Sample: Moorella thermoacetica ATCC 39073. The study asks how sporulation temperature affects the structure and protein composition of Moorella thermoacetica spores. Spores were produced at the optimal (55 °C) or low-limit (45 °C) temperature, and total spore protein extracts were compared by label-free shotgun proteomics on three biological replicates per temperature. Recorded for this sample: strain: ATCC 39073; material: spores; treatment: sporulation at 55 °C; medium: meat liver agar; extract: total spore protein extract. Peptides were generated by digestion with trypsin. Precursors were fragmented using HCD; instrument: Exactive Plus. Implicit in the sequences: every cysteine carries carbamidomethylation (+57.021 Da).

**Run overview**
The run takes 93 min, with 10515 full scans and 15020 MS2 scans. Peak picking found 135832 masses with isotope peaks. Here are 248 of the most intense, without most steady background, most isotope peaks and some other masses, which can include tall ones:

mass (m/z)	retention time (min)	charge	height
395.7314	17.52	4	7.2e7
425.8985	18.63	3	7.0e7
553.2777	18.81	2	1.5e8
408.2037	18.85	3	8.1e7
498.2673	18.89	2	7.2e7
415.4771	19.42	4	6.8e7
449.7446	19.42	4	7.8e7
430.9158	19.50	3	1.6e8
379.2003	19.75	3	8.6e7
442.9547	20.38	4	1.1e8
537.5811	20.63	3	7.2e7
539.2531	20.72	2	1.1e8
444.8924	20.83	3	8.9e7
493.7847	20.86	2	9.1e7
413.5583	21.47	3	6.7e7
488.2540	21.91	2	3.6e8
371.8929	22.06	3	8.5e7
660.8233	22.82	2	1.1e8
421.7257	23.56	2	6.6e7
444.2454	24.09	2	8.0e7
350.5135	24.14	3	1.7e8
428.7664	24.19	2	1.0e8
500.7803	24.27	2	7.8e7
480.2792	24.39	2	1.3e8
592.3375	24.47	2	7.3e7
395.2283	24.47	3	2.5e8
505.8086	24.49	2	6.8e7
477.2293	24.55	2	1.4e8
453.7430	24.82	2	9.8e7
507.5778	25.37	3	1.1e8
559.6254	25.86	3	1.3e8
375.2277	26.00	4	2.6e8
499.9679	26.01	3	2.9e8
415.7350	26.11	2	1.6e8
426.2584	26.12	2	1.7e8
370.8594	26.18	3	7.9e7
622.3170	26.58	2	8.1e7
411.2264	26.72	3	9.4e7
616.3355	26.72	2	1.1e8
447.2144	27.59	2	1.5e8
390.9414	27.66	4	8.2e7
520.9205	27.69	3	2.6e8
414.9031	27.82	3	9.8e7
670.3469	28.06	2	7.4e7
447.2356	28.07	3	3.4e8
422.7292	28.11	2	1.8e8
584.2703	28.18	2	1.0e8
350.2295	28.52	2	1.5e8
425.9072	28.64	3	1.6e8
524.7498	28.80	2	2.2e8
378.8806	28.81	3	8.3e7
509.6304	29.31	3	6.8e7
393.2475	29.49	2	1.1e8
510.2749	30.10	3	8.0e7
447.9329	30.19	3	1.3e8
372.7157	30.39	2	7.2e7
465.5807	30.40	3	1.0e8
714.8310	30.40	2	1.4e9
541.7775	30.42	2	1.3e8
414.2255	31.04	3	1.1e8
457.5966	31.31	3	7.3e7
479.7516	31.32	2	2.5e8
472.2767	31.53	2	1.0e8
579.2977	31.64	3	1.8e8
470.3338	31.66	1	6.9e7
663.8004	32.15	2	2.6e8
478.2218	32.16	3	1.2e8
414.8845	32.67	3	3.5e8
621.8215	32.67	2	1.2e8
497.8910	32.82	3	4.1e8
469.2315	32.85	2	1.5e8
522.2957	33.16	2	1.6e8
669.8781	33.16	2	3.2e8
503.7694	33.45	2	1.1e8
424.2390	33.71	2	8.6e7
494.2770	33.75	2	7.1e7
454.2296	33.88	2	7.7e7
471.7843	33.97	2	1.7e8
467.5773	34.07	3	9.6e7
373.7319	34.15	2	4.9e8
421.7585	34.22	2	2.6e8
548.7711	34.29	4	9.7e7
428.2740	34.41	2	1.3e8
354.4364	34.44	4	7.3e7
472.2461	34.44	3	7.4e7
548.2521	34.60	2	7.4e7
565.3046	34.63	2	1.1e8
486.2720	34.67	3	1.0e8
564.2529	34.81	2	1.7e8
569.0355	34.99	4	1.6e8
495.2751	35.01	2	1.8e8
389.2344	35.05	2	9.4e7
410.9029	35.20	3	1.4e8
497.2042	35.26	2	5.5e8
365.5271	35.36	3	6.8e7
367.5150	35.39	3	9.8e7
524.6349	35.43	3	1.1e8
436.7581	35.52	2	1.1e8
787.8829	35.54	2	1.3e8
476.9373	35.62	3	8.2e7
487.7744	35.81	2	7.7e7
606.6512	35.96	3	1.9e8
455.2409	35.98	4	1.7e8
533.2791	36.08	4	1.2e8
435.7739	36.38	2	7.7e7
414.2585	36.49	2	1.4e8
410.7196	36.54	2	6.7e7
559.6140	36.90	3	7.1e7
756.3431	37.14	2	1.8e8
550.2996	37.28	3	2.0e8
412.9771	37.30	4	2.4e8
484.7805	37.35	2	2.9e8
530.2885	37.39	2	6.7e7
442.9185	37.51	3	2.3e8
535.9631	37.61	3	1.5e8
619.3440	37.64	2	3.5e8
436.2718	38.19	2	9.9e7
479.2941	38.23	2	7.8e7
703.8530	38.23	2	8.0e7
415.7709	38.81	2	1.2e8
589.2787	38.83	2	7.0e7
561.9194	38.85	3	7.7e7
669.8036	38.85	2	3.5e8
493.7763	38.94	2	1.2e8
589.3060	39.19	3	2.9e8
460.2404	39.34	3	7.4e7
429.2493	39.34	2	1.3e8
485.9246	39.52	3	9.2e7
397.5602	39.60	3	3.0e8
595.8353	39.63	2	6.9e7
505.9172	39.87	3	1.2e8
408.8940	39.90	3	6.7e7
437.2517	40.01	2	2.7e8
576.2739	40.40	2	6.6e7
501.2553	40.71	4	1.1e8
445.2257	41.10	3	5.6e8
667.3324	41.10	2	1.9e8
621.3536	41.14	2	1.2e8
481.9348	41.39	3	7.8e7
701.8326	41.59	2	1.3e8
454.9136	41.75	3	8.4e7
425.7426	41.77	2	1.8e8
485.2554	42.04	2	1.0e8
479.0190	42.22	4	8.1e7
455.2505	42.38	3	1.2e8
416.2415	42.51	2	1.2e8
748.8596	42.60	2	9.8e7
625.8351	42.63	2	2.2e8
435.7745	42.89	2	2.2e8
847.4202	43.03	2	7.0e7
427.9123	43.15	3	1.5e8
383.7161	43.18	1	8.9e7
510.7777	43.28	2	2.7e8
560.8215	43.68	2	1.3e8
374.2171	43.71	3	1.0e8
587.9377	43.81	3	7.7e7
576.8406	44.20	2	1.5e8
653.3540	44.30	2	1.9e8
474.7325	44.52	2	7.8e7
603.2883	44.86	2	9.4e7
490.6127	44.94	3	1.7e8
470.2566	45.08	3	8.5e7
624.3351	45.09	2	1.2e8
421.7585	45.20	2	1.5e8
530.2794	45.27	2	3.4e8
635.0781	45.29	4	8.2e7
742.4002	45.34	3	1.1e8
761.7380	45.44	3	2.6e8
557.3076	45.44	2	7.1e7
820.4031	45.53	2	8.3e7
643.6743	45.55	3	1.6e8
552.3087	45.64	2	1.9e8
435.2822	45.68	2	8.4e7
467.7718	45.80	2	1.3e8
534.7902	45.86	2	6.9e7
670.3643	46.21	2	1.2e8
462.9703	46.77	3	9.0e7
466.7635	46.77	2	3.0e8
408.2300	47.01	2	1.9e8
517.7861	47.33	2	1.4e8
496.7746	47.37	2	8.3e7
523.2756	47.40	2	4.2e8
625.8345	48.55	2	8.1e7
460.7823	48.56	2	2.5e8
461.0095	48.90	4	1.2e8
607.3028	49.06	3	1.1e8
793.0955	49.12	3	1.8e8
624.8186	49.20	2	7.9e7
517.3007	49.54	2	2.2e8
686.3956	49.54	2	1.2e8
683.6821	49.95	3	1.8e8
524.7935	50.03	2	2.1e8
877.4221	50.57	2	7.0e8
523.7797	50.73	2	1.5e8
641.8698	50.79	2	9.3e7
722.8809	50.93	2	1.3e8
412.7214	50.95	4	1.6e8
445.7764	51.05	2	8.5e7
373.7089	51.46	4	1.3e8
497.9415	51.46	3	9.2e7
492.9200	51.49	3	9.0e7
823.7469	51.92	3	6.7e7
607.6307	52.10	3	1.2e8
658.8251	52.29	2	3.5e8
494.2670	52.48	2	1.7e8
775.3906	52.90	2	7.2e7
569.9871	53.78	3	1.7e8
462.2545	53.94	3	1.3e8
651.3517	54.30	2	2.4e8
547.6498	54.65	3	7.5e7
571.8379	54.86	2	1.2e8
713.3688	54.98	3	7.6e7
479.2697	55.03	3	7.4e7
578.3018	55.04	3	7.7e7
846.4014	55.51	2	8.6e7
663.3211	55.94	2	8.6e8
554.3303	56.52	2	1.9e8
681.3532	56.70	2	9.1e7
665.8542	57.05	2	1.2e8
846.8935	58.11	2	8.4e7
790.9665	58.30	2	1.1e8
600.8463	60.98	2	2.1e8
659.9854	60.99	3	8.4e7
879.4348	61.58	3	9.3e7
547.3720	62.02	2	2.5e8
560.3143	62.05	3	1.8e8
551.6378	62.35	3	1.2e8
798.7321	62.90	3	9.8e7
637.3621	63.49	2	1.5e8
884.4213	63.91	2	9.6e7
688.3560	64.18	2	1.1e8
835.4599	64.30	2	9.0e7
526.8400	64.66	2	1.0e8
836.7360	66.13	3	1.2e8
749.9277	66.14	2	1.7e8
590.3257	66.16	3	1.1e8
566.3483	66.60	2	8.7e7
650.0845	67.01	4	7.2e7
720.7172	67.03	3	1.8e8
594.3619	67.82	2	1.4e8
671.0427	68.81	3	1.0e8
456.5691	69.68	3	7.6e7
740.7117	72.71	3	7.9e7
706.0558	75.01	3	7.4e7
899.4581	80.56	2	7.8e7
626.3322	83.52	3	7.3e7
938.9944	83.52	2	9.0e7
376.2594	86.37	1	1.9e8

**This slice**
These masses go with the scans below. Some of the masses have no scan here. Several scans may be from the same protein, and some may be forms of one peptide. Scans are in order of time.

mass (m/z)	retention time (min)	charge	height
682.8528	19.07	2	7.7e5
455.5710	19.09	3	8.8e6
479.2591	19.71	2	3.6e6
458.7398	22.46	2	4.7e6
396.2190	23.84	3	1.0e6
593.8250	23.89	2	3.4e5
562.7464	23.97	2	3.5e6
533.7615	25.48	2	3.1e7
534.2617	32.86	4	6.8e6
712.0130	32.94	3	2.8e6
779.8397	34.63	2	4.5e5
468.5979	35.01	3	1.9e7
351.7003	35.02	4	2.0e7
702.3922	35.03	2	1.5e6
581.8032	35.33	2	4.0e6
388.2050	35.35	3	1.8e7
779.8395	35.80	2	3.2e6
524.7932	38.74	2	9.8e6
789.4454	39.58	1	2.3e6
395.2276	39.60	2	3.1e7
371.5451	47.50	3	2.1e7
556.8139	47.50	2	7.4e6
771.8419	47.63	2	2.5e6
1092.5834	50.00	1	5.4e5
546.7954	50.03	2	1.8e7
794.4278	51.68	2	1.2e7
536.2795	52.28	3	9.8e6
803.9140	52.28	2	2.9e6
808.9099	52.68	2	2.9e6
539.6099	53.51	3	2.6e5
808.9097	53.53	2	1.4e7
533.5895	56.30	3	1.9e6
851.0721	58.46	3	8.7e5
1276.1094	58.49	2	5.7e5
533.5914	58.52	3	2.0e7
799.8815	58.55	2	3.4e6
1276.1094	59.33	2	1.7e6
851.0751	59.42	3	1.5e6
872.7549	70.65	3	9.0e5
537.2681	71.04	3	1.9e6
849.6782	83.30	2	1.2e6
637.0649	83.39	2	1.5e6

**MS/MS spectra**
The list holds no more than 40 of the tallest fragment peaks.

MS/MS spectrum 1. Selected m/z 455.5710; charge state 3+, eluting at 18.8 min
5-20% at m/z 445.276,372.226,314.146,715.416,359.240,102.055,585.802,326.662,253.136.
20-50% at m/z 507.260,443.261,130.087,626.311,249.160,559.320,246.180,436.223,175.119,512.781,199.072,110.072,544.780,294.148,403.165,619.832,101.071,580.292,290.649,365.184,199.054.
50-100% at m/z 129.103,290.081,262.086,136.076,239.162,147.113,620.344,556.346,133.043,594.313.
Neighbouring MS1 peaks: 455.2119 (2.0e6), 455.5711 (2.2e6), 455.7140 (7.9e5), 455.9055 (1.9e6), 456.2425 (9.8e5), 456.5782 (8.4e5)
Annotated peaks: 147.113 y1 +K | 246.180 y2 +V | 445.276 y4 +AQ | 559.320 y5 +N | 544.780 y9++ | 626.311 y10++ +Y | 580.292 b4 | 290.649 b4++ | 129.103 y1-H2O | 130.087 y1-NH3 | 512.781 y9-CH4SO++ | 594.313 y10-CH4SO++ | 249.160 a2 | 314.146 internal NAQ | 101.071 immonium Q | 102.055 immonium E | 136.076 immonium Y
Likeliest peptide: LYRM(ox)PENAQVK [99%]
Protein: Stage IV sporulation protein A (Moth_1319, Q2RIV7)

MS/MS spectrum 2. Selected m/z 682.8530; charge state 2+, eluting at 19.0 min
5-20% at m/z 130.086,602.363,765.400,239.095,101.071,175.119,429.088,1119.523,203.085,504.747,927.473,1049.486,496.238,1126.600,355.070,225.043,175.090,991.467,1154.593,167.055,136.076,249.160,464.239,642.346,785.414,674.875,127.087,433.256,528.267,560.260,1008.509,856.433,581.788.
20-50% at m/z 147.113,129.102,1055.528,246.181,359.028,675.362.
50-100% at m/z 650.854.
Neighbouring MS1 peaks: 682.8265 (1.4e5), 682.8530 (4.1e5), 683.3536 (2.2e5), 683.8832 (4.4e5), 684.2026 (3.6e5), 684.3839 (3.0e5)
Annotated peaks: 147.113 y1 +K | 246.181 y2 +V | 785.414 y7 | 433.256 b3 +LYR | 991.467 b8 | 496.238 b8++ | 1119.523 b9 +Q | 129.102 y1-H2O | 130.086 y1-NH3 | 856.433 b7-CH4SO | 927.473 b8-CH4SO | 1055.528 b9-CH4SO | 1154.593 b10-CH4SO | 249.160 a2 | 650.854 p-CH4SO++ | 101.071 immonium Q | 136.076 immonium Y
Likeliest peptide: LYRM(ox)PENAQVK [99%]
Protein: Stage IV sporulation protein A (Moth_1319, Q2RIV7)

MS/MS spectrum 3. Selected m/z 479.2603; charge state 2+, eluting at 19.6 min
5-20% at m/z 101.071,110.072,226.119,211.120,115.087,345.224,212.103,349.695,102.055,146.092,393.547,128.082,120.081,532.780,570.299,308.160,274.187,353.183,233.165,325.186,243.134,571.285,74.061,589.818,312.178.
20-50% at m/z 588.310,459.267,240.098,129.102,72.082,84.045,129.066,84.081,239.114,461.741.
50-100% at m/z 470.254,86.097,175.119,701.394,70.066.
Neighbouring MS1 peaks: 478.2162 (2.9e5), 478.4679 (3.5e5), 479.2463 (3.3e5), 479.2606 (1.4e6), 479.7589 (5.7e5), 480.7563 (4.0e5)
Annotated peaks: 175.119 y1 +R | 274.187 y2 +V | 345.224 y3 +A | 459.267 y4 +N | 588.310 y5 +E | 701.394 y6 +L | 570.299 y5-H2O | 571.285 y5-NH3 | 239.114 b2-H2O | 240.098 b2-NH3 | 353.183 b3-NH3 | 101.071 a1 | 470.254 p-H2O++ | 243.134 internal LE | 72.082 immonium V | 84.045 immonium E-H2O | 86.097 immonium L/I | 102.055 immonium E
Likeliest peptide: QQLENAVR [99%]
Protein: Stage IV sporulation protein A (Moth_1319, Q2RIV7)

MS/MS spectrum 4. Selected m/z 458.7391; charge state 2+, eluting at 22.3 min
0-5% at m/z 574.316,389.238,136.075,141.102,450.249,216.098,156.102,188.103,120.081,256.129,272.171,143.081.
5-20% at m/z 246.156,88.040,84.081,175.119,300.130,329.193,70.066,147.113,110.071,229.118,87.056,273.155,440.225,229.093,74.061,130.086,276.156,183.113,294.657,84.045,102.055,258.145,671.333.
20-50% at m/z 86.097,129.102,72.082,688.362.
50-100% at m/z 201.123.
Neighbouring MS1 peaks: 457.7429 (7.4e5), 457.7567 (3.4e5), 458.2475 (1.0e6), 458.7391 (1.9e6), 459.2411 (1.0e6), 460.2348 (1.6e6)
Annotated peaks: 147.113 y1 +K | 276.156 y2 +E | 389.238 y3 +I | 574.316 y5 +NA | 688.362 y6 +N | 229.118 b2 +DI | 129.102 y1-H2O | 130.086 y1-NH3 | 258.145 y2-H2O | 671.333 y6-NH3 | 88.040 a1 | 201.123 a2 | 229.093 internal NN | 300.130 internal NNA | 84.045 immonium E-H2O | 84.081 immonium K-NH3 | 86.097 immonium L/I | 87.056 immonium N | 102.055 immonium E
Likeliest peptide: DINNAIEK [90%]
Protein: Stage IV sporulation protein A (Moth_1319, Q2RIV7)

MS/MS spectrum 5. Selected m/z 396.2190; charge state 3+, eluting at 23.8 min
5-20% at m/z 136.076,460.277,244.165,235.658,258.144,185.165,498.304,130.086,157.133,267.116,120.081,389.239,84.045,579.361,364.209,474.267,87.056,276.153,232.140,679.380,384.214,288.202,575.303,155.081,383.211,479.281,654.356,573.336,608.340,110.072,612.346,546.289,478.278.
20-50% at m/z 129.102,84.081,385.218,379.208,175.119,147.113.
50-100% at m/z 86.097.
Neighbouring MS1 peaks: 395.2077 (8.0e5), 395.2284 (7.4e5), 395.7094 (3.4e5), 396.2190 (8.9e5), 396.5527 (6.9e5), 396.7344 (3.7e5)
Relative to scan 4, the neutral mass is about 270.17 Da heavier. Shared peaks include scan 4's y1, y2 and y3.
Annotated peaks: 147.113 y1 +K | 276.153 y2 +E | 389.239 y3 +I | 460.277 y4 +A | 575.303 y5 +N(deam) | 385.218 b3 +LRD | 498.304 b4 +I | 612.346 b5 +N | 129.102 y1-H2O | 130.086 y1-NH3 | 258.144 y2-H2O | 84.045 immonium E-H2O | 84.081 immonium K-NH3 | 86.097 immonium L/I | 87.056 immonium N
Likeliest peptide: LRDINN(deam)AIEK [98%]
Protein: Stage IV sporulation protein A (Moth_1319, Q2RIV7)

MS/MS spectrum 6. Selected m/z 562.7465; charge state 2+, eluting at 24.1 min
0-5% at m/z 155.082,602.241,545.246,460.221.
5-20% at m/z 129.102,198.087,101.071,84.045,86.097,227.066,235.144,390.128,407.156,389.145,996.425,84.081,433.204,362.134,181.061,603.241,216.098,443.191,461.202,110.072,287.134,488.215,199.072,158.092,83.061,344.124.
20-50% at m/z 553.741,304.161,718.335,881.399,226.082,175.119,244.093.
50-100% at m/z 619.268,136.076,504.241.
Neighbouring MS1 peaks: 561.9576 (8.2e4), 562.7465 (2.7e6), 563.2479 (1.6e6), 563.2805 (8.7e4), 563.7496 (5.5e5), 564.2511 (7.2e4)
Annotated peaks: 175.119 y1 +R | 304.161 y2 +E | 433.204 y3 +E | 504.241 y4 +A | 619.268 y5 +D | 718.335 y6 +V | 881.399 y7 +Y | 996.425 y8 +D | 244.093 b2 +QD | 407.156 b3 +Y | 158.092 y1-NH3 | 287.134 y2-NH3 | 602.241 y5-NH3 | 226.082 b2-H2O | 227.066 b2-NH3 | 389.145 b3-H2O | 390.128 b3-NH3 | 488.215 b4-H2O | 603.241 b5-H2O | 101.071 a1 | 216.098 a2 | 553.741 p-H2O++ | 84.045 immonium E-H2O | 136.076 immonium Y
Likeliest peptide: QDYVDAEER [99%]
Protein: Stage IV sporulation protein A (Moth_1319, Q2RIV7)

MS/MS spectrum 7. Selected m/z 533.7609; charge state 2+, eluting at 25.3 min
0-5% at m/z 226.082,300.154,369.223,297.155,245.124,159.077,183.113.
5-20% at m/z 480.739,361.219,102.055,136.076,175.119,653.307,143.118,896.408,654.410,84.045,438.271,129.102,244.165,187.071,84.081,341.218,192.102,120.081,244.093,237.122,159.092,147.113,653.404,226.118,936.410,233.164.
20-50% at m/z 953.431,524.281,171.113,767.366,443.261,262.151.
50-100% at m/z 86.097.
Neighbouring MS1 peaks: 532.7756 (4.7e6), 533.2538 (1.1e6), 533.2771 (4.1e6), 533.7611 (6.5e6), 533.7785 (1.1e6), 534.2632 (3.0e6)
Annotated peaks: 175.119 y1 +R | 262.151 y2 +S | 361.219 y3 +V | 524.281 y4 +Y | 767.366 y6 +NE | 896.408 y7 +E | 953.431 y8 +G | 171.113 b2 +LG | 300.154 b3 +E | 245.124 y2-NH3 | 936.410 y8-NH3 | 143.118 a2 | 159.077 internal GE-CO | 187.071 internal GE | 226.082 internal EN-H2O | 244.093 internal EN | 84.045 immonium E-H2O | 86.097 immonium L/I | 102.055 immonium E | 136.076 immonium Y
Likeliest peptide: LGENEYVSR [99%]
Protein: Stage IV sporulation protein A (Moth_1319, Q2RIV7)

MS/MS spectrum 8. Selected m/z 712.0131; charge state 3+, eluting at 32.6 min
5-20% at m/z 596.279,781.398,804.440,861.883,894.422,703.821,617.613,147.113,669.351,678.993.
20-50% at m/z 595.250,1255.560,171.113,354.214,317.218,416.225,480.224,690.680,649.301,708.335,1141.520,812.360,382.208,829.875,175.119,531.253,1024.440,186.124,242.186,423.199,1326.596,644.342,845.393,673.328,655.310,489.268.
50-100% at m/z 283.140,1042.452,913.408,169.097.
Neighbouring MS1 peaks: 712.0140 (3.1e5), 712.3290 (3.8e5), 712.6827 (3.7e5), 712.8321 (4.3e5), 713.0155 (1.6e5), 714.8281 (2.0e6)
Annotated peaks: 175.119 y1 +R | 480.224 y4 +M(ox)GT | 595.250 y5 +D | 708.335 y6 +I | 845.393 y7 +H | 423.199 y7++ | 673.328 y13++ | 617.613 y17+++ | 655.310 y18+++ +L | 678.993 y19+++ +A | 171.113 b2 +VA | 416.225 y4-CH4SO | 531.253 y5-CH4SO | 781.398 y7-CH4SO | 690.680 p-CH4SO+++
Likeliest peptide: VALKDM(ox)DLGTGTAHIDM(ox)GTR [90%]
Protein: Stage IV sporulation protein A (Moth_1319, Q2RIV7)

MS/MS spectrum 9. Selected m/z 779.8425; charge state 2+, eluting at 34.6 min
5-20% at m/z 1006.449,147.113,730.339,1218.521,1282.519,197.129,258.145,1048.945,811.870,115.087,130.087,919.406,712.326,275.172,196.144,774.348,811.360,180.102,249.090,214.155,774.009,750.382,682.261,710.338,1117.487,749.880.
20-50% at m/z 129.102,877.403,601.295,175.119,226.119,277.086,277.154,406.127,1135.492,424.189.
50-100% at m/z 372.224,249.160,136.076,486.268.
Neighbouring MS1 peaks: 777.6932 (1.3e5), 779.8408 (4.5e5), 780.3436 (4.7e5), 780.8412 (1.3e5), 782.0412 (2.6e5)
Annotated peaks: 147.113 y1 +K | 275.172 y2 +Q | 372.224 y3 +P | 486.268 y4 +N | 601.295 y5 +D | 730.339 y6 +E | 877.403 y7 +F | 1006.449 y8 +E | 1135.492 y9 +E | 1282.519 y10 +M(ox) | 277.154 b2 +YI | 424.189 b3 +M(ox) | 129.102 y1-H2O | 130.087 y1-NH3 | 258.145 y2-NH3 | 712.326 y6-H2O | 1117.487 y9-H2O | 1218.521 y10-CH4SO | 249.160 a2 | 226.119 internal PQ | 249.090 internal M(ox)E-CO | 277.086 internal M(ox)E | 406.127 internal M(ox)EE | 136.076 immonium Y
Likeliest peptide: YIM(ox)EEFEDNPQK [99%]
Protein: Stage IV sporulation protein A (Moth_1319, Q2RIV7)

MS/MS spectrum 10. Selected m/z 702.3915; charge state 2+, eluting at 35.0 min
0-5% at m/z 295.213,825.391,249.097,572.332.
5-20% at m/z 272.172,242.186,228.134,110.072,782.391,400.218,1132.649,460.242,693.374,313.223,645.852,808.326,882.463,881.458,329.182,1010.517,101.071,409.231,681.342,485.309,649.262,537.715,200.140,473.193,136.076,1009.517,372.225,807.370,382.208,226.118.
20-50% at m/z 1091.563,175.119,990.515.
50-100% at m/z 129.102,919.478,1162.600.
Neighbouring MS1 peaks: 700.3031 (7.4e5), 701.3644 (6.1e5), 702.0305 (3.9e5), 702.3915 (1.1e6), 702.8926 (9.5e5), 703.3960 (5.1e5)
Annotated peaks: 175.119 y1 +R | 572.332 y4 +HFI | 919.478 y7 +PSY | 460.242 y7++ | 990.515 y8 +A | 1091.563 y9 +T | 1162.600 y10 +A | 645.852 y11++ +K | 242.186 b2 +LK | 313.223 b3 +A | 485.309 b5 +TA | 295.213 b3-H2O | 200.140 internal KA | 372.225 internal KATA | 110.072 immonium H | 136.076 immonium Y
Likeliest peptide: LKATAPSYHFIR [99%]
Protein: Stage IV sporulation protein A (Moth_1319, Q2RIV7)

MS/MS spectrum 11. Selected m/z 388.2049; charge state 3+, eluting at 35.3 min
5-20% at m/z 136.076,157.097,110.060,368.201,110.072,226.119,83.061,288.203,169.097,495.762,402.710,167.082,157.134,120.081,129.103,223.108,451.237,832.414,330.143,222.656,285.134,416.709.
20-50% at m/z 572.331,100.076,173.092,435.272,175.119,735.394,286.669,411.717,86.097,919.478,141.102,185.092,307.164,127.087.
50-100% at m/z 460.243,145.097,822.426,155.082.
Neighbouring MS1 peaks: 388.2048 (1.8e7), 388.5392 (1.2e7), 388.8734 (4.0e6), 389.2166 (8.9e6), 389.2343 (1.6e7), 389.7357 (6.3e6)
Relative to scan 10, this peptide measures about 241.18 Da lighter. Recurring here: that scan's y1, y4, y7 and y7++.
Annotated peaks: 175.119 y1 +R | 288.203 y2 +I | 435.272 y3 +F | 572.331 y4 +H | 286.669 y4++ | 735.394 y5 +Y | 368.201 y5++ | 822.426 y6 +S | 411.717 y6++ | 919.478 y7 +P | 460.243 y7++ | 307.164 y7+++ | 495.762 y8++ +A | 173.092 b2 +AT | 402.710 y6-H2O++ | 451.237 y7-H2O++ | 155.082 b2-H2O | 226.119 b3-H2O | 145.097 a2 | 141.102 internal AP-CO | 157.097 internal PS-CO | 167.082 internal PS-H2O | 169.097 internal AP | 185.092 internal PS | 285.134 internal HF | 86.097 immonium L/I | 110.072 immonium H | 120.081 immonium F | 136.076 immonium Y
Likeliest peptide: ATAPSYHFIR [99%]
Protein: Stage IV sporulation protein A (Moth_1319, Q2RIV7)

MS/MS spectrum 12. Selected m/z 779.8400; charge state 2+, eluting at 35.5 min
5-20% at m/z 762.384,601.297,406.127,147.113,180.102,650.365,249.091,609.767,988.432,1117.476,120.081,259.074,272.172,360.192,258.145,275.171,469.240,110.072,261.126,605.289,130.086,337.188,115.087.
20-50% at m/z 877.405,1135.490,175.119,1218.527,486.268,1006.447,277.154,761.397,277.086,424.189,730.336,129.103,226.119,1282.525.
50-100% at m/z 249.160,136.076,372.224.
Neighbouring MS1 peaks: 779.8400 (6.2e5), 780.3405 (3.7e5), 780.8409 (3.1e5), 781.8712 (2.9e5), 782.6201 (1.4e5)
Same precursor as scan 9. Shared peaks include that scan's y3, y4, y5, y6, y7, y8, y9 and y10.
Annotated peaks: 147.113 y1 +K | 275.171 y2 +Q | 372.224 y3 +P | 486.268 y4 +N | 601.297 y5 +D | 730.336 y6 +E | 877.405 y7 +F | 1006.447 y8 +E | 1135.490 y9 +E | 1282.525 y10 +M(ox) | 277.154 b2 +YI | 424.189 b3 +M(ox) | 129.103 y1-H2O | 130.086 y1-NH3 | 258.145 y2-NH3 | 469.240 y4-NH3 | 988.432 y8-H2O | 1117.476 y9-H2O | 1218.527 y10-CH4SO | 360.192 b3-CH4SO | 249.160 a2 | 226.119 internal PQ | 249.091 internal M(ox)E-CO | 259.074 internal M(ox)E-H2O | 261.126 internal IM(ox) | 277.086 internal M(ox)E | 406.127 internal M(ox)EE | 120.081 immonium F | 136.076 immonium Y
Likeliest peptide: YIM(ox)EEFEDNPQK [99%]
Protein: Stage IV sporulation protein A (Moth_1319, Q2RIV7)

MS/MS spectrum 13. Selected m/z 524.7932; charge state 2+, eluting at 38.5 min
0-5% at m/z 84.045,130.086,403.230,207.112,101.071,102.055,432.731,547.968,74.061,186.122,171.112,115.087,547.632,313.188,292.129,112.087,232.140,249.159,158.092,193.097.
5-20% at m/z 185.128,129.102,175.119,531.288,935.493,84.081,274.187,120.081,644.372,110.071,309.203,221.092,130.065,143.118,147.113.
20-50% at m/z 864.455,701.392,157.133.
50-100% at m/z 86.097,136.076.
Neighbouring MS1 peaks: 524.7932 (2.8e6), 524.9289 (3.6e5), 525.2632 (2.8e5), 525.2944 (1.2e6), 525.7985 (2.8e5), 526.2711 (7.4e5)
Annotated peaks: 175.119 y1 +R | 274.187 y2 +V | 403.230 y3 +E | 531.288 y4 +Q | 644.372 y5 +I | 701.392 y6 +G | 864.455 y7 +Y | 432.731 y7++ | 935.493 y8 +A | 185.128 b2 +IA | 158.092 y1-NH3 | 157.133 a2 | 143.118 internal GI-CO | 171.112 internal GI | 193.097 internal YG-CO | 221.092 internal YG | 292.129 internal AYG | 84.045 immonium E-H2O | 86.097 immonium L/I | 101.071 immonium Q | 102.055 immonium E | 112.087 immonium R-NH3 | 136.076 immonium Y
Likeliest peptide: IAYGIQEVR [99%]
Protein: Stage IV sporulation protein A (Moth_1319, Q2RIV7)

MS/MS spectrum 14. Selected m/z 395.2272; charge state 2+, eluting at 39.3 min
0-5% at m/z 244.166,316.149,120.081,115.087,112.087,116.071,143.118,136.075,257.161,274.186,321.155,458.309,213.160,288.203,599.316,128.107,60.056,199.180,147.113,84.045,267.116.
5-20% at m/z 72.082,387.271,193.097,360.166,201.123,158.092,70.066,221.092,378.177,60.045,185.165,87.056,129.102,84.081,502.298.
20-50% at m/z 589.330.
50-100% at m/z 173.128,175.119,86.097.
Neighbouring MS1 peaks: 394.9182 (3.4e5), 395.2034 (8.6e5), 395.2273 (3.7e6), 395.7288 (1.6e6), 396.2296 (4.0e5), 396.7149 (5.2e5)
Annotated peaks: 175.119 y1 +R | 274.186 y2 +V | 387.271 y3 +L | 502.298 y4 +D | 589.330 y5 +S | 201.123 b2 +SL | 158.092 y1-NH3 | 257.161 y2-NH3 | 60.045 a1 | 173.128 a2 | 185.165 internal LV-CO | 213.160 internal LV | 316.149 internal LSD | 72.082 immonium V | 86.097 immonium L/I | 112.087 immonium R-NH3
Likeliest peptide: SLSDLVR [99%]
Protein: Stage IV sporulation protein A (Moth_1319, Q2RIV7)

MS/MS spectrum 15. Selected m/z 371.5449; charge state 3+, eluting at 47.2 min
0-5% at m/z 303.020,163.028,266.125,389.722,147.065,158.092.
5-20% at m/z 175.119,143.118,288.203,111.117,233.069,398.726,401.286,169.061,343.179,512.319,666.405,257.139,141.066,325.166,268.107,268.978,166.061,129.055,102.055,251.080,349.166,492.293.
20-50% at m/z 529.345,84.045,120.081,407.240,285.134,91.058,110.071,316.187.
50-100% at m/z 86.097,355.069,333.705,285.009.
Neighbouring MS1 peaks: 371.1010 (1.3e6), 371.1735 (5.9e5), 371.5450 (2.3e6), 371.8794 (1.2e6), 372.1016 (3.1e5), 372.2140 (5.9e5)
Annotated peaks: 175.119 y1 +R | 288.203 y2 +L | 401.286 y3 +I | 529.345 y4 +Q | 666.405 y5 +H | 333.705 y5++ | 407.240 y6++ +F | 492.293 y8++ +GL | 158.092 y1-NH3 | 512.319 y4-NH3 | 398.726 y6-NH3++ | 169.061 b2-H2O | 102.055 a1 | 257.139 internal FH-CO | 266.125 internal HQ | 285.134 internal FH | 84.045 immonium E-H2O | 86.097 immonium L/I | 110.071 immonium H | 120.081 immonium F
Likeliest peptide: EGLFHQILR [99%]
Protein: Stage IV sporulation protein A (Moth_1319, Q2RIV7)

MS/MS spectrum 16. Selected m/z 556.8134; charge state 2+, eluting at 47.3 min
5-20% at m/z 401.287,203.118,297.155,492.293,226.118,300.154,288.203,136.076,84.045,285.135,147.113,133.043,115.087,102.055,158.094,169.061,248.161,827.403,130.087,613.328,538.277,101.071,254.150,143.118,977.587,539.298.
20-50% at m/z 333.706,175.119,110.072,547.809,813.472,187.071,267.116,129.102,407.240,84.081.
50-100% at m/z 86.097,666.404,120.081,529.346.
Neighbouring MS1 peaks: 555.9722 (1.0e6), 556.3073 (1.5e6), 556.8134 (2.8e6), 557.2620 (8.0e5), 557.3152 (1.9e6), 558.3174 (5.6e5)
Same neutral mass as scan 15, at another charge and at about the same time. Recurring here: scan 15's y1, y2, y3, y4, y5, y5++, y6++ and y8++.
Annotated peaks: 175.119 y1 +R | 288.203 y2 +L | 401.287 y3 +I | 529.346 y4 +Q | 666.404 y5 +H | 333.706 y5++ | 813.472 y6 +F | 407.240 y6++ | 492.293 y8++ +GL | 187.071 b2 +EG | 300.154 b3 +L | 158.094 y1-NH3 | 169.061 b2-H2O | 102.055 a1 | 547.809 p-H2O++ | 285.135 internal FH | 84.045 immonium E-H2O | 86.097 immonium L/I | 101.071 immonium Q | 110.072 immonium H | 120.081 immonium F
Likeliest peptide: EGLFHQILR [99%]
Protein: Stage IV sporulation protein A (Moth_1319, Q2RIV7)

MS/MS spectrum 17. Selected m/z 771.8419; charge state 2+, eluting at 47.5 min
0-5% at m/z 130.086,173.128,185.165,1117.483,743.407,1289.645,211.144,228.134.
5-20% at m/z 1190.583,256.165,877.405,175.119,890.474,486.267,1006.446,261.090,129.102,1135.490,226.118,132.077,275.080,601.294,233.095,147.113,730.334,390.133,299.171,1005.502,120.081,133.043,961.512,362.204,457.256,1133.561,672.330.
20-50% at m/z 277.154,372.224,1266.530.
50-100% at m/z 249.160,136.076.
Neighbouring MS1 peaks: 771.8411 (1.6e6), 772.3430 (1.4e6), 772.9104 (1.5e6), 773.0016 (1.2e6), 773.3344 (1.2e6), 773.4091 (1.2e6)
Against scan 12, this peptide measures about 16.00 Da lighter. Shared peaks include that scan's y1, y3, y4, y5, y6, y7, y8 and y9. Moved by the same mass: scan 12's y10 to 1266.530.
Annotated peaks: 147.113 y1 +K | 372.224 y3 +PQ | 486.267 y4 +N | 601.294 y5 +D | 730.334 y6 +E | 877.405 y7 +F | 1006.446 y8 +E | 1135.490 y9 +E | 1266.530 y10 +M | 277.154 b2 +YI | 129.102 y1-H2O | 130.086 y1-NH3 | 1117.483 y9-H2O | 249.160 a2 | 226.118 internal PQ | 233.095 internal ME-CO | 261.090 internal ME | 390.133 internal MEE | 120.081 immonium F | 136.076 immonium Y
Likeliest peptide: YIMEEFEDNPQK [99%]
Protein: Stage IV sporulation protein A (Moth_1319, Q2RIV7)

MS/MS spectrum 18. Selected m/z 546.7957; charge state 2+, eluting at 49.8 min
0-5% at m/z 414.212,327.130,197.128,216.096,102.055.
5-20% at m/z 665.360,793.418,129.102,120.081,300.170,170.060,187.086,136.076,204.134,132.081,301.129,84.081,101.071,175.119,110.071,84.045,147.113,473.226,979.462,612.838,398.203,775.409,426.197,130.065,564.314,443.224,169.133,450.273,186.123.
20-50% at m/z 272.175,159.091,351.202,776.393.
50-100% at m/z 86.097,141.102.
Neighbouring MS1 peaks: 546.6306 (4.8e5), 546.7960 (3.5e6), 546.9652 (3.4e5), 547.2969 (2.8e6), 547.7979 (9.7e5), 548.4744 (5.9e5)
Annotated peaks: 147.113 y1 +K | 204.134 y2 +G | 351.202 y3 +F | 450.273 y4 +V | 564.314 y5 +N | 665.360 y6 +T | 793.418 y7 +Q | 300.170 b2 +IW | 129.102 y1-H2O | 186.123 y2-H2O | 775.409 y7-H2O | 776.393 y7-NH3 | 272.175 a2 | 216.096 internal TN | 443.224 internal QTNV | 84.045 immonium Q-NH3 | 84.081 immonium K-NH3 | 86.097 immonium L/I | 101.071 immonium Q | 120.081 immonium F | 159.091 immonium W
Likeliest peptide: IWQTNVFGK [98%]
Protein: Stage IV sporulation protein A (Moth_1319, Q2RIV7)

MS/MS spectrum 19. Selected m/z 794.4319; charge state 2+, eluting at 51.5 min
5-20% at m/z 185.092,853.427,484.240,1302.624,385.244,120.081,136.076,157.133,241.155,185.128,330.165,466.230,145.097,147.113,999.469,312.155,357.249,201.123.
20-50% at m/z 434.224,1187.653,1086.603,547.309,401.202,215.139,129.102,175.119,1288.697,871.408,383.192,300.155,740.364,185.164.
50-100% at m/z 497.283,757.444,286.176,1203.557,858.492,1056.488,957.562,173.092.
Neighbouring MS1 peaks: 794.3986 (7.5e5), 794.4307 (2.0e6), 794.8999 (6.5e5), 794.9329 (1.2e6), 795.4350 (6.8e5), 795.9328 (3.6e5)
Annotated peaks: 147.113 y1 +K | 434.224 y4 +GTE | 547.309 y5 +I | 757.444 y7 +PI | 858.492 y8 +T | 957.562 y9 +V | 1086.603 y10 +E | 1187.653 y11 +T | 1288.697 y12 +T | 300.155 b3 +ADI | 401.202 b4 +T | 129.102 y1-H2O | 383.192 b4-H2O | 484.240 b5-H2O | 201.123 internal VT | 215.139 internal IT | 312.155 internal DIT-H2O | 330.165 internal DIT
Likeliest peptide: ADITTEVTPIIGTEK [90%]
Protein: Stage IV sporulation protein A (Moth_1319, Q2RIV7)
Probably co-isolated: TALVFGQMNEPPGAR/2 at m/z 794.40, with 173.092 b2 | 175.119 y1 | 286.176 b3 | 385.244 b4 | 497.283 y5 | 740.364 y7 | 871.408 y8 | 999.469 y9 | 1056.488 y10 | 1203.557 y11 | 1302.624 y12

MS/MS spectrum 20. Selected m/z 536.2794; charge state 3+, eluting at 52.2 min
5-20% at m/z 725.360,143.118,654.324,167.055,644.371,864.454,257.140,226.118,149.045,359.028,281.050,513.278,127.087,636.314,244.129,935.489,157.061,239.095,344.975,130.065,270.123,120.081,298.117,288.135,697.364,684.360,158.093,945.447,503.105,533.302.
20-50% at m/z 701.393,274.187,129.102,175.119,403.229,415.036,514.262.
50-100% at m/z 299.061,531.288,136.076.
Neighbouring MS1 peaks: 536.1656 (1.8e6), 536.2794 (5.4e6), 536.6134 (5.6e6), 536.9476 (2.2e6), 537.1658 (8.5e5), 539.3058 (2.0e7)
Relative to scan 13, this peptide measures about 558.24 Da heavier. Recurring here: scan 13's y1, y2, y3, y4, y5, y6, y7 and y8.
Annotated peaks: 175.119 y1 +R | 274.187 y2 +V | 403.229 y3 +E | 531.288 y4 +Q | 644.371 y5 +I | 701.393 y6 +G | 864.454 y7 +Y | 935.489 y8 +A | 158.093 y1-NH3 | 513.278 y4-H2O | 514.262 y4-NH3 | 257.140 y4-H2O++ | 684.360 y6-NH3 | 298.117 b2-H2O | 654.324 b5-H2O | 725.360 b6-H2O | 945.447 b8-H2O | 288.135 a2 | 244.129 internal DK | 136.076 immonium Y
Likeliest peptide: EWDKIAYGIQEVR [99%]
Protein: Stage IV sporulation protein A (Moth_1319, Q2RIV7)

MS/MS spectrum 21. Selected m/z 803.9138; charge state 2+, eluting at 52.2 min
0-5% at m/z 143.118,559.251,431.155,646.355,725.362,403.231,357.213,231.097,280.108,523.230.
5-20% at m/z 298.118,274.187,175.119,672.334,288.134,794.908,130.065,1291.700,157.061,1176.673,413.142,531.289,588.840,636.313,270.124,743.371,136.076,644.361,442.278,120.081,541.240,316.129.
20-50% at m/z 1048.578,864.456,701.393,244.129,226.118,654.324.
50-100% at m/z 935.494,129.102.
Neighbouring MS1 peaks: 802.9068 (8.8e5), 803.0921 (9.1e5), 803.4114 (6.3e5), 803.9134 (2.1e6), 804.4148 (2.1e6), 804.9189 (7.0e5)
Same neutral mass as scan 20, in a different charge state and at about the same time. The peaks in common include that scan's y1, y2, y3, y4, y6, y7 and y8.
Annotated peaks: 175.119 y1 +R | 274.187 y2 +V | 403.231 y3 +E | 531.289 y4 +Q | 701.393 y6 +GI | 864.456 y7 +Y | 935.494 y8 +A | 1048.578 y9 +I | 1176.673 y10 +K | 588.840 y10++ | 1291.700 y11 +D | 646.355 y11++ | 316.129 b2 +EW | 431.155 b3 +D | 559.251 b4 +K | 672.334 b5 +I | 743.371 b6 +A | 298.118 b2-H2O | 413.142 b3-H2O | 541.240 b4-H2O | 654.324 b5-H2O | 725.362 b6-H2O | 288.134 a2 | 794.908 p-H2O++ | 244.129 internal DK | 357.213 internal DKI | 136.076 immonium Y
Likeliest peptide: EWDKIAYGIQEVR [99%]
Protein: Stage IV sporulation protein A (Moth_1319, Q2RIV7)

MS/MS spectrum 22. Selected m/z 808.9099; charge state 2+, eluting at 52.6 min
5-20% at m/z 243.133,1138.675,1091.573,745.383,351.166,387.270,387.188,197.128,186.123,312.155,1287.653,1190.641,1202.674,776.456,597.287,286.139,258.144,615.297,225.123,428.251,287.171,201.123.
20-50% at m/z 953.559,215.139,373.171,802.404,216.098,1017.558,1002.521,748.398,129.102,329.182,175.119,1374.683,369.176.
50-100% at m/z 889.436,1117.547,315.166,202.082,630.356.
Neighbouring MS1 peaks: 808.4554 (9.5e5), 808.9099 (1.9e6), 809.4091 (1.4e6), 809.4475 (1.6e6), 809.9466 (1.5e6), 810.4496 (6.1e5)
Annotated peaks: 175.119 y1 +R | 387.270 y3 +IV | 630.356 y5 +QD | 745.383 y6 +D | 802.404 y7 +G | 889.436 y8 +S | 1002.521 y9 +I | 1117.547 y10 +D | 1287.653 y12 +GL | 1374.683 y13 +S | 243.133 b2 +EI | 387.188 b4 +SG | 615.297 b6 +LD | 225.123 b2-H2O | 312.155 b3-H2O | 369.176 b4-H2O | 597.287 b6-H2O | 215.139 a2 | 201.123 internal IS | 258.144 internal ISG | 286.139 internal GLD | 373.171 internal SGLD
Likeliest peptide: EISGLDISGDQDIVR [99%]
Protein: Stage IV sporulation protein A (Moth_1319, Q2RIV7)

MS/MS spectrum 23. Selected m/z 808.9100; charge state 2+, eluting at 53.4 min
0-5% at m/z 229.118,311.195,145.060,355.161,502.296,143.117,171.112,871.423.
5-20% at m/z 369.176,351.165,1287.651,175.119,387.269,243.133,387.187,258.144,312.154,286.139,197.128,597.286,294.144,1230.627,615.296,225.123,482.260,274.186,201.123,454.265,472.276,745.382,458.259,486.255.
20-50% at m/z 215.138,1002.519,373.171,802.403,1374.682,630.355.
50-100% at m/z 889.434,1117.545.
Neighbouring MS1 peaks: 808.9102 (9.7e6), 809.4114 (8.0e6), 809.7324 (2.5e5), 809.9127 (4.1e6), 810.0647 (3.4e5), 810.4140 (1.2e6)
The same precursor as scan 22. Recurring here: that scan's y5, y6, y7, y8, y9, y10, y12 and y13.
Annotated peaks: 175.119 y1 +R | 274.186 y2 +V | 387.269 y3 +I | 502.296 y4 +D | 630.355 y5 +Q | 745.382 y6 +D | 802.403 y7 +G | 889.434 y8 +S | 1002.519 y9 +I | 1117.545 y10 +D | 1230.627 y11 +L | 1287.651 y12 +G | 1374.682 y13 +S | 243.133 b2 +EI | 387.187 b4 +SG | 615.296 b6 +LD | 871.423 y8-H2O | 225.123 b2-H2O | 312.154 b3-H2O | 369.176 b4-H2O | 482.260 b5-H2O | 597.286 b6-H2O | 215.138 a2 | 143.117 internal GL-CO | 145.060 internal SG | 171.112 internal GL | 201.123 internal IS | 229.118 internal LD | 258.144 internal ISG | 286.139 internal GLD | 373.171 internal SGLD
Likeliest peptide: EISGLDISGDQDIVR [99%]
Protein: Stage IV sporulation protein A (Moth_1319, Q2RIV7)

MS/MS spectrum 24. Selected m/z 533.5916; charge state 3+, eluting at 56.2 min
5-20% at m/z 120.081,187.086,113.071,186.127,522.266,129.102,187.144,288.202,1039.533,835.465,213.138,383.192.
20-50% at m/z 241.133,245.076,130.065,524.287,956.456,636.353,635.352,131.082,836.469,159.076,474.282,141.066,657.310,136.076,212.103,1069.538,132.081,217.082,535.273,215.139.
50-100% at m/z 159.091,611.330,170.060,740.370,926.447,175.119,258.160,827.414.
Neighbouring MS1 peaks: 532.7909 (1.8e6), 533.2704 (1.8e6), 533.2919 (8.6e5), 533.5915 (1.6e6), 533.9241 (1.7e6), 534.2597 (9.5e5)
Annotated peaks: 175.119 y1 +R | 288.202 y2 +L | 474.282 y3 +W | 827.414 y6 +SEH | 956.456 y7 +E | 1069.538 y8 +L | 535.273 y8++ | 657.310 y10++ +DE | 258.160 a2 | 217.082 internal ES | 245.076 internal DE | 159.091 immonium W
Likeliest peptide: WVDELESEHWLR [99%]
Protein: Stage IV sporulation protein A (Moth_1319, Q2RIV7)

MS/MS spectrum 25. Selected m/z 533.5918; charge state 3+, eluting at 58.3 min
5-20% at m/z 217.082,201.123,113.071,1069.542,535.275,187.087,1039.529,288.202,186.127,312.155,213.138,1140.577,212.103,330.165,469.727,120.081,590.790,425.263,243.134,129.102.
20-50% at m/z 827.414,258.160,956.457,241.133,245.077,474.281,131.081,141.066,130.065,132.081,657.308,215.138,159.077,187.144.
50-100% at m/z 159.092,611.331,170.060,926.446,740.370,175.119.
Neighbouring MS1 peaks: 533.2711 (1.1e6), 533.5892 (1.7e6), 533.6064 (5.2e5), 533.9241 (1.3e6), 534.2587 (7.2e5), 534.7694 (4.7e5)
The same precursor as scan 24, but 2 min later. The peaks in common include scan 24's y1, y2, y3, y6, y7, y8, y8++ and y10++.
Annotated peaks: 175.119 y1 +R | 288.202 y2 +L | 474.281 y3 +W | 827.414 y6 +SEH | 956.457 y7 +E | 1069.542 y8 +L | 535.275 y8++ | 657.308 y10++ +DE | 469.727 y7-H2O++ | 590.790 y9-H2O++ | 258.160 a2 | 215.138 internal EL-CO | 217.082 internal ES | 243.134 internal EL | 245.077 internal DE | 312.155 internal LES-H2O | 330.165 internal LES | 159.092 immonium W
Likeliest peptide: WVDELESEHWLR [99%]
Protein: Stage IV sporulation protein A (Moth_1319, Q2RIV7)

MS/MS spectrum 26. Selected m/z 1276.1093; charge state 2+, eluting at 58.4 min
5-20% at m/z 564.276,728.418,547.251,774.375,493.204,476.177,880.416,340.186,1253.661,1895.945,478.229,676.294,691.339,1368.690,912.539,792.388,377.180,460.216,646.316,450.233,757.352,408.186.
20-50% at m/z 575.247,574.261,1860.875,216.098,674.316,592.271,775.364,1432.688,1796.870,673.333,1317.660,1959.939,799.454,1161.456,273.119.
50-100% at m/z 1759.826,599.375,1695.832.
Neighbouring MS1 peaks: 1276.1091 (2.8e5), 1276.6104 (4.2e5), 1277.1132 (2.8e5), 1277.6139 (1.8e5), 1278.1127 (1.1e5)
Annotated peaks: 599.375 y5 | 728.418 y6 +E | 799.454 y7 +A | 912.539 y8 +L | 1317.660 y11 +EM(ox)E | 1432.688 y12 +D | 1759.826 y15 +PTE | 880.416 y15++ | 1860.875 y16 +T | 1959.939 y17 +V | 216.098 b2 +NT | 273.119 b3 +G | 493.204 b5 +YG | 592.271 b6 +V | 691.339 b7 +V | 792.388 b8 +T | 1253.661 y11-CH4SO | 1368.690 y12-CH4SO | 1695.832 y15-CH4SO | 1796.870 y16-CH4SO | 1895.945 y17-CH4SO | 476.177 b5-NH3 | 574.261 b6-H2O | 575.247 b6-NH3 | 673.333 b7-H2O | 674.316 b7-NH3 | 774.375 b8-H2O | 775.364 b8-NH3 | 564.276 a6 | 340.186 internal PEL | 377.180 internal GYGV
Likeliest peptide: NTGYGVVTPTEDEM(ox)ELAEPELIK [99%]
Protein: Stage IV sporulation protein A (Moth_1319, Q2RIV7)

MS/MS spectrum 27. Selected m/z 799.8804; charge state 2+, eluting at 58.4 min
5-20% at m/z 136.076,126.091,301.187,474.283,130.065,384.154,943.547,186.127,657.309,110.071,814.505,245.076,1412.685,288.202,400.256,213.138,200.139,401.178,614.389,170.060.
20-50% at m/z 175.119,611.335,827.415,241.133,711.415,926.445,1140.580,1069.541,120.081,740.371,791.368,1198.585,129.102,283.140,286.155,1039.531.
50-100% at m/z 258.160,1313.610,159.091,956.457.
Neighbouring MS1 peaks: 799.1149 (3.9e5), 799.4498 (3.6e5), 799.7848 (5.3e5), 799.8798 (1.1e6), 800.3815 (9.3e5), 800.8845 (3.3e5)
The same neutral mass as scan 24, at another charge, but 2 min later. Shared peaks include scan 24's y1, y2, y3, y6, y7, y8 and y10++.
Annotated peaks: 175.119 y1 +R | 288.202 y2 +L | 474.283 y3 +W | 611.335 y4 +H | 827.415 y6 +SE | 956.457 y7 +E | 1069.541 y8 +L | 1198.585 y9 +E | 1313.610 y10 +D | 657.309 y10++ | 1412.685 y11 +V | 286.155 b2 +WV | 401.178 b3 +D | 258.160 a2 | 791.368 p-NH3++ | 245.076 internal DE | 110.071 immonium H | 159.091 immonium W
Likeliest peptide: WVDELESEHWLR [99%]
Protein: Stage IV sporulation protein A (Moth_1319, Q2RIV7)

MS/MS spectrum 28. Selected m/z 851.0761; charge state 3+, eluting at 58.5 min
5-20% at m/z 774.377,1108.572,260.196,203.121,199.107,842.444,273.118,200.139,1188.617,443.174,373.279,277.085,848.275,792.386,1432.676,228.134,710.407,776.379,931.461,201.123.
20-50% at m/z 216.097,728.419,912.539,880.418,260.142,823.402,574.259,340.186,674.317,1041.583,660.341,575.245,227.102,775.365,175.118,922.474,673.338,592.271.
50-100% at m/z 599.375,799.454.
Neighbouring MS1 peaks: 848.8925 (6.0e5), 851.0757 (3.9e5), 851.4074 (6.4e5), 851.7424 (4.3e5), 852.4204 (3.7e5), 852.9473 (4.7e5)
The same neutral mass as scan 26, at another charge and at about the same time. Recurring here: scan 26's b6, b8, y5, y6, y7, y8, y12 and y15++.
Annotated peaks: 260.196 y2 +IK | 373.279 y3 +L | 599.375 y5 +PE | 728.419 y6 +E | 799.454 y7 +A | 912.539 y8 +L | 1041.583 y9 +E | 1188.617 y10 +M(ox) | 1432.676 y12 +DE | 880.418 y15++ +PTE | 216.097 b2 +NT | 273.118 b3 +G | 592.271 b6 +YGV | 792.386 b8 +VT | 710.407 y6-H2O | 574.259 b6-H2O | 575.245 b6-NH3 | 674.317 b7-NH3 | 774.377 b8-H2O | 775.365 b8-NH3 | 199.107 internal TP | 201.123 internal VT | 227.102 internal EP | 277.085 internal EM(ox) | 340.186 internal PEL | 443.174 internal PTED
Likeliest peptide: NTGYGVVTPTEDEM(ox)ELAEPELIK [99%]
Protein: Stage IV sporulation protein A (Moth_1319, Q2RIV7)

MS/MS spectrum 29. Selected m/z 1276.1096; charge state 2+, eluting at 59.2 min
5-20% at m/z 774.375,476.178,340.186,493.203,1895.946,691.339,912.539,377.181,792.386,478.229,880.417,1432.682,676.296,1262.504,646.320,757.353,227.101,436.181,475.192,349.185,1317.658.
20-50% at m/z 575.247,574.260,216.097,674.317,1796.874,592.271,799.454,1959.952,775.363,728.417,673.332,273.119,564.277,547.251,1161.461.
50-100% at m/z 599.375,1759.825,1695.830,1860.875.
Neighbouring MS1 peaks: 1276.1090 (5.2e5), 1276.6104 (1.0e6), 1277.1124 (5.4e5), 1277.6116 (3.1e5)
Same precursor as scan 26. Shared peaks include that scan's y7, y8, y11, y12, y15, y15++, y16 and y17.
Annotated peaks: 599.375 y5 | 728.417 y6 +E | 799.454 y7 +A | 912.539 y8 +L | 1317.658 y11 +EM(ox)E | 1432.682 y12 +D | 1759.825 y15 +PTE | 880.417 y15++ | 1860.875 y16 +T | 1959.952 y17 +V | 216.097 b2 +NT | 273.119 b3 +G | 436.181 b4 +Y | 493.203 b5 +G | 592.271 b6 +V | 691.339 b7 +V | 792.386 b8 +T | 1695.830 y15-CH4SO | 1796.874 y16-CH4SO | 1895.946 y17-CH4SO | 475.192 b5-H2O | 476.178 b5-NH3 | 574.260 b6-H2O | 575.247 b6-NH3 | 673.332 b7-H2O | 674.317 b7-NH3 | 774.375 b8-H2O | 775.363 b8-NH3 | 564.277 a6 | 227.101 internal EP | 340.186 internal PEL | 377.181 internal GYGV
Likeliest peptide: NTGYGVVTPTEDEM(ox)ELAEPELIK [99%]
Protein: Stage IV sporulation protein A (Moth_1319, Q2RIV7)

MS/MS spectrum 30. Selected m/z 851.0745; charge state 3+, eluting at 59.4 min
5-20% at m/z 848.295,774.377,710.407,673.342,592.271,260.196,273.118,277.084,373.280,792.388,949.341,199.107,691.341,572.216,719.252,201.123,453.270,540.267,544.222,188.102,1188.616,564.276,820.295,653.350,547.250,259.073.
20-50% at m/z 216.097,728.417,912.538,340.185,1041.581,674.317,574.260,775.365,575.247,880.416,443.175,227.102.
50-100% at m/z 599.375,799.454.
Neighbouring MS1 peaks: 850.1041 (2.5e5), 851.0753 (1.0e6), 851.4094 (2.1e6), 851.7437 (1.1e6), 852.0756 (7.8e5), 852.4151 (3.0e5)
The same neutral mass as scan 26, at another charge. Shared peaks include scan 26's b6, b7, b8, y5, y6, y7, y8 and y15++.
Annotated peaks: 260.196 y2 +IK | 373.280 y3 +L | 599.375 y5 +PE | 728.417 y6 +E | 799.454 y7 +A | 912.538 y8 +L | 1041.581 y9 +E | 1188.616 y10 +M(ox) | 880.416 y15++ | 216.097 b2 +NT | 273.118 b3 +G | 592.271 b6 +YGV | 691.341 b7 +V | 792.388 b8 +T | 710.407 y6-H2O | 574.260 b6-H2O | 575.247 b6-NH3 | 674.317 b7-NH3 | 774.377 b8-H2O | 775.365 b8-NH3 | 188.102 a2 | 564.276 a6 | 199.107 internal TP | 201.123 internal VT | 227.102 internal EP | 259.073 internal EM(ox)-H2O | 277.084 internal EM(ox) | 340.185 internal PEL | 443.175 internal PTED | 453.270 internal PELI | 572.216 internal PTEDE | 719.252 internal PTEDEM(ox)
Likeliest peptide: NTGYGVVTPTEDEM(ox)ELAEPELIK [99%]
Protein: Stage IV sporulation protein A (Moth_1319, Q2RIV7)

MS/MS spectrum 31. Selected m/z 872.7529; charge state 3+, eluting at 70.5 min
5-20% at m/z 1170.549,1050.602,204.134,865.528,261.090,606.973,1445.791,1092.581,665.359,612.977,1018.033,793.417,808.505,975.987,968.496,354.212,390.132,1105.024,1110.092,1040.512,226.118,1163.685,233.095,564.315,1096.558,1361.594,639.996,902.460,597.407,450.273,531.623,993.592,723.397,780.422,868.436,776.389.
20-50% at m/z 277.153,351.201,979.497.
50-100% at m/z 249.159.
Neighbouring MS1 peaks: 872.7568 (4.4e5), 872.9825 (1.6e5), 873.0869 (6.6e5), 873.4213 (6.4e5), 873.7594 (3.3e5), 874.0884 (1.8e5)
Relative to scan 18, the neutral mass is about 1523.66 Da heavier. The peaks in common include scan 18's y2, y3, y4, y5, y6 and y7.
Annotated peaks: 204.134 y2 +GK | 351.201 y3 +F | 450.273 y4 +V | 564.315 y5 +N | 665.359 y6 +T | 793.417 y7 +Q | 979.497 y8 +W | 1092.581 y9 +I | 1445.791 y12 +PQK | 723.397 y12++ | 780.422 y13++ +N | 902.460 y15++ +ED | 975.987 y16++ +F | 1040.512 y17++ +E | 1105.024 y18++ +E | 1170.549 y19++ +M | 277.153 b2 +YI | 776.389 y7-NH3 | 249.159 a2 | 226.118 internal PQ | 233.095 internal ME-CO | 261.090 internal ME | 354.212 internal PQK | 390.132 internal MEE
Likeliest peptide: YIMEEFEDNPQKIWQTNVFGK [99%]
Protein: Stage IV sporulation protein A (Moth_1319, Q2RIV7)

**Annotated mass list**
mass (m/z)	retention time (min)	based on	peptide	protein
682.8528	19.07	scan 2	LYRM(ox)PENAQVK	Stage IV sporulation protein A (Q2RIV7)
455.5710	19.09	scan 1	LYRM(ox)PENAQVK	Stage IV sporulation protein A (Q2RIV7)
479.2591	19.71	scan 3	QQLENAVR	Stage IV sporulation protein A (Q2RIV7)
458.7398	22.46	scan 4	DINNAIEK	Stage IV sporulation protein A (Q2RIV7)
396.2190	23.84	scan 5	LRDINN(deam)AIEK	Stage IV sporulation protein A (Q2RIV7)
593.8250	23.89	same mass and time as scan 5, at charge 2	LRDINN(deam)AIEK	Stage IV sporulation protein A (Q2RIV7)
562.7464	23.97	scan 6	QDYVDAEER	Stage IV sporulation protein A (Q2RIV7)
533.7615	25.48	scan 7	LGENEYVSR	Stage IV sporulation protein A (Q2RIV7)
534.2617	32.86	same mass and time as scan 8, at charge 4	VALKDM(ox)DLGTGTAHIDM(ox)GTR	Stage IV sporulation protein A (Q2RIV7)
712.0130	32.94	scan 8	VALKDM(ox)DLGTGTAHIDM(ox)GTR	Stage IV sporulation protein A (Q2RIV7)
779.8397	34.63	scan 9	YIM(ox)EEFEDNPQK	Stage IV sporulation protein A (Q2RIV7)
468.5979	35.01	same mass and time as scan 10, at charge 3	LKATAPSYHFIR	Stage IV sporulation protein A (Q2RIV7)
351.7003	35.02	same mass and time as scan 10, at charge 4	LKATAPSYHFIR	Stage IV sporulation protein A (Q2RIV7)
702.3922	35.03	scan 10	LKATAPSYHFIR	Stage IV sporulation protein A (Q2RIV7)
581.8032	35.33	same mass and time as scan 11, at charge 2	ATAPSYHFIR	Stage IV sporulation protein A (Q2RIV7)
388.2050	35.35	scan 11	ATAPSYHFIR	Stage IV sporulation protein A (Q2RIV7)
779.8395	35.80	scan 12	YIM(ox)EEFEDNPQK	Stage IV sporulation protein A (Q2RIV7)
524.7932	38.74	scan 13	IAYGIQEVR	Stage IV sporulation protein A (Q2RIV7)
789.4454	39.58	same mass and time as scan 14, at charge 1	SLSDLVR	Stage IV sporulation protein A (Q2RIV7)
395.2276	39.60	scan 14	SLSDLVR	Stage IV sporulation protein A (Q2RIV7)
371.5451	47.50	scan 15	EGLFHQILR	Stage IV sporulation protein A (Q2RIV7)
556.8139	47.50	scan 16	EGLFHQILR	Stage IV sporulation protein A (Q2RIV7)
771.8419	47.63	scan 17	YIMEEFEDNPQK	Stage IV sporulation protein A (Q2RIV7)
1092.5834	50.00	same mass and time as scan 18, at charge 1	IWQTNVFGK	Stage IV sporulation protein A (Q2RIV7)
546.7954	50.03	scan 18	IWQTNVFGK	Stage IV sporulation protein A (Q2RIV7)
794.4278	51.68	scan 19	ADITTEVTPIIGTEK	Stage IV sporulation protein A (Q2RIV7)
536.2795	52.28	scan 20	EWDKIAYGIQEVR	Stage IV sporulation protein A (Q2RIV7)
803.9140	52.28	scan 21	EWDKIAYGIQEVR	Stage IV sporulation protein A (Q2RIV7)
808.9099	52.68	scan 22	EISGLDISGDQDIVR	Stage IV sporulation protein A (Q2RIV7)
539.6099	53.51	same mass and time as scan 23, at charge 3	EISGLDISGDQDIVR	Stage IV sporulation protein A (Q2RIV7)
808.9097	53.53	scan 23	EISGLDISGDQDIVR	Stage IV sporulation protein A (Q2RIV7)
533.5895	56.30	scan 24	WVDELESEHWLR	Stage IV sporulation protein A (Q2RIV7)
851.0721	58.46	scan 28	NTGYGVVTPTEDEM(ox)ELAEPELIK	Stage IV sporulation protein A (Q2RIV7)
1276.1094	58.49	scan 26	NTGYGVVTPTEDEM(ox)ELAEPELIK	Stage IV sporulation protein A (Q2RIV7)
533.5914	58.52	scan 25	WVDELESEHWLR	Stage IV sporulation protein A (Q2RIV7)
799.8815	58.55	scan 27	WVDELESEHWLR	Stage IV sporulation protein A (Q2RIV7)
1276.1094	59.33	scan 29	NTGYGVVTPTEDEM(ox)ELAEPELIK	Stage IV sporulation protein A (Q2RIV7)
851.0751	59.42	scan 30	NTGYGVVTPTEDEM(ox)ELAEPELIK	Stage IV sporulation protein A (Q2RIV7)
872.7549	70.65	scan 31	YIMEEFEDNPQKIWQTNVFGK	Stage IV sporulation protein A (Q2RIV7)
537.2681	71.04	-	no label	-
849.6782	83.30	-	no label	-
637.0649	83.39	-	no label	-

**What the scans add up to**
- Scans 1, 2, 3, 4, 5, 6, 7, 8, 9, 10, 11, 12, 13, 14, 15, 16, 17, 18, 19, 20, 21, 22, 23, 24, 25, 26, 27, 28, 29, 30 and 31: 20 peptides of Stage IV sporulation protein A (Moth_1319, Q2RIV7). These scans cover residues 163-171, 248-267, 276-338, 349-384, 393-419, 427-454 and 461-471 of its 492 residues.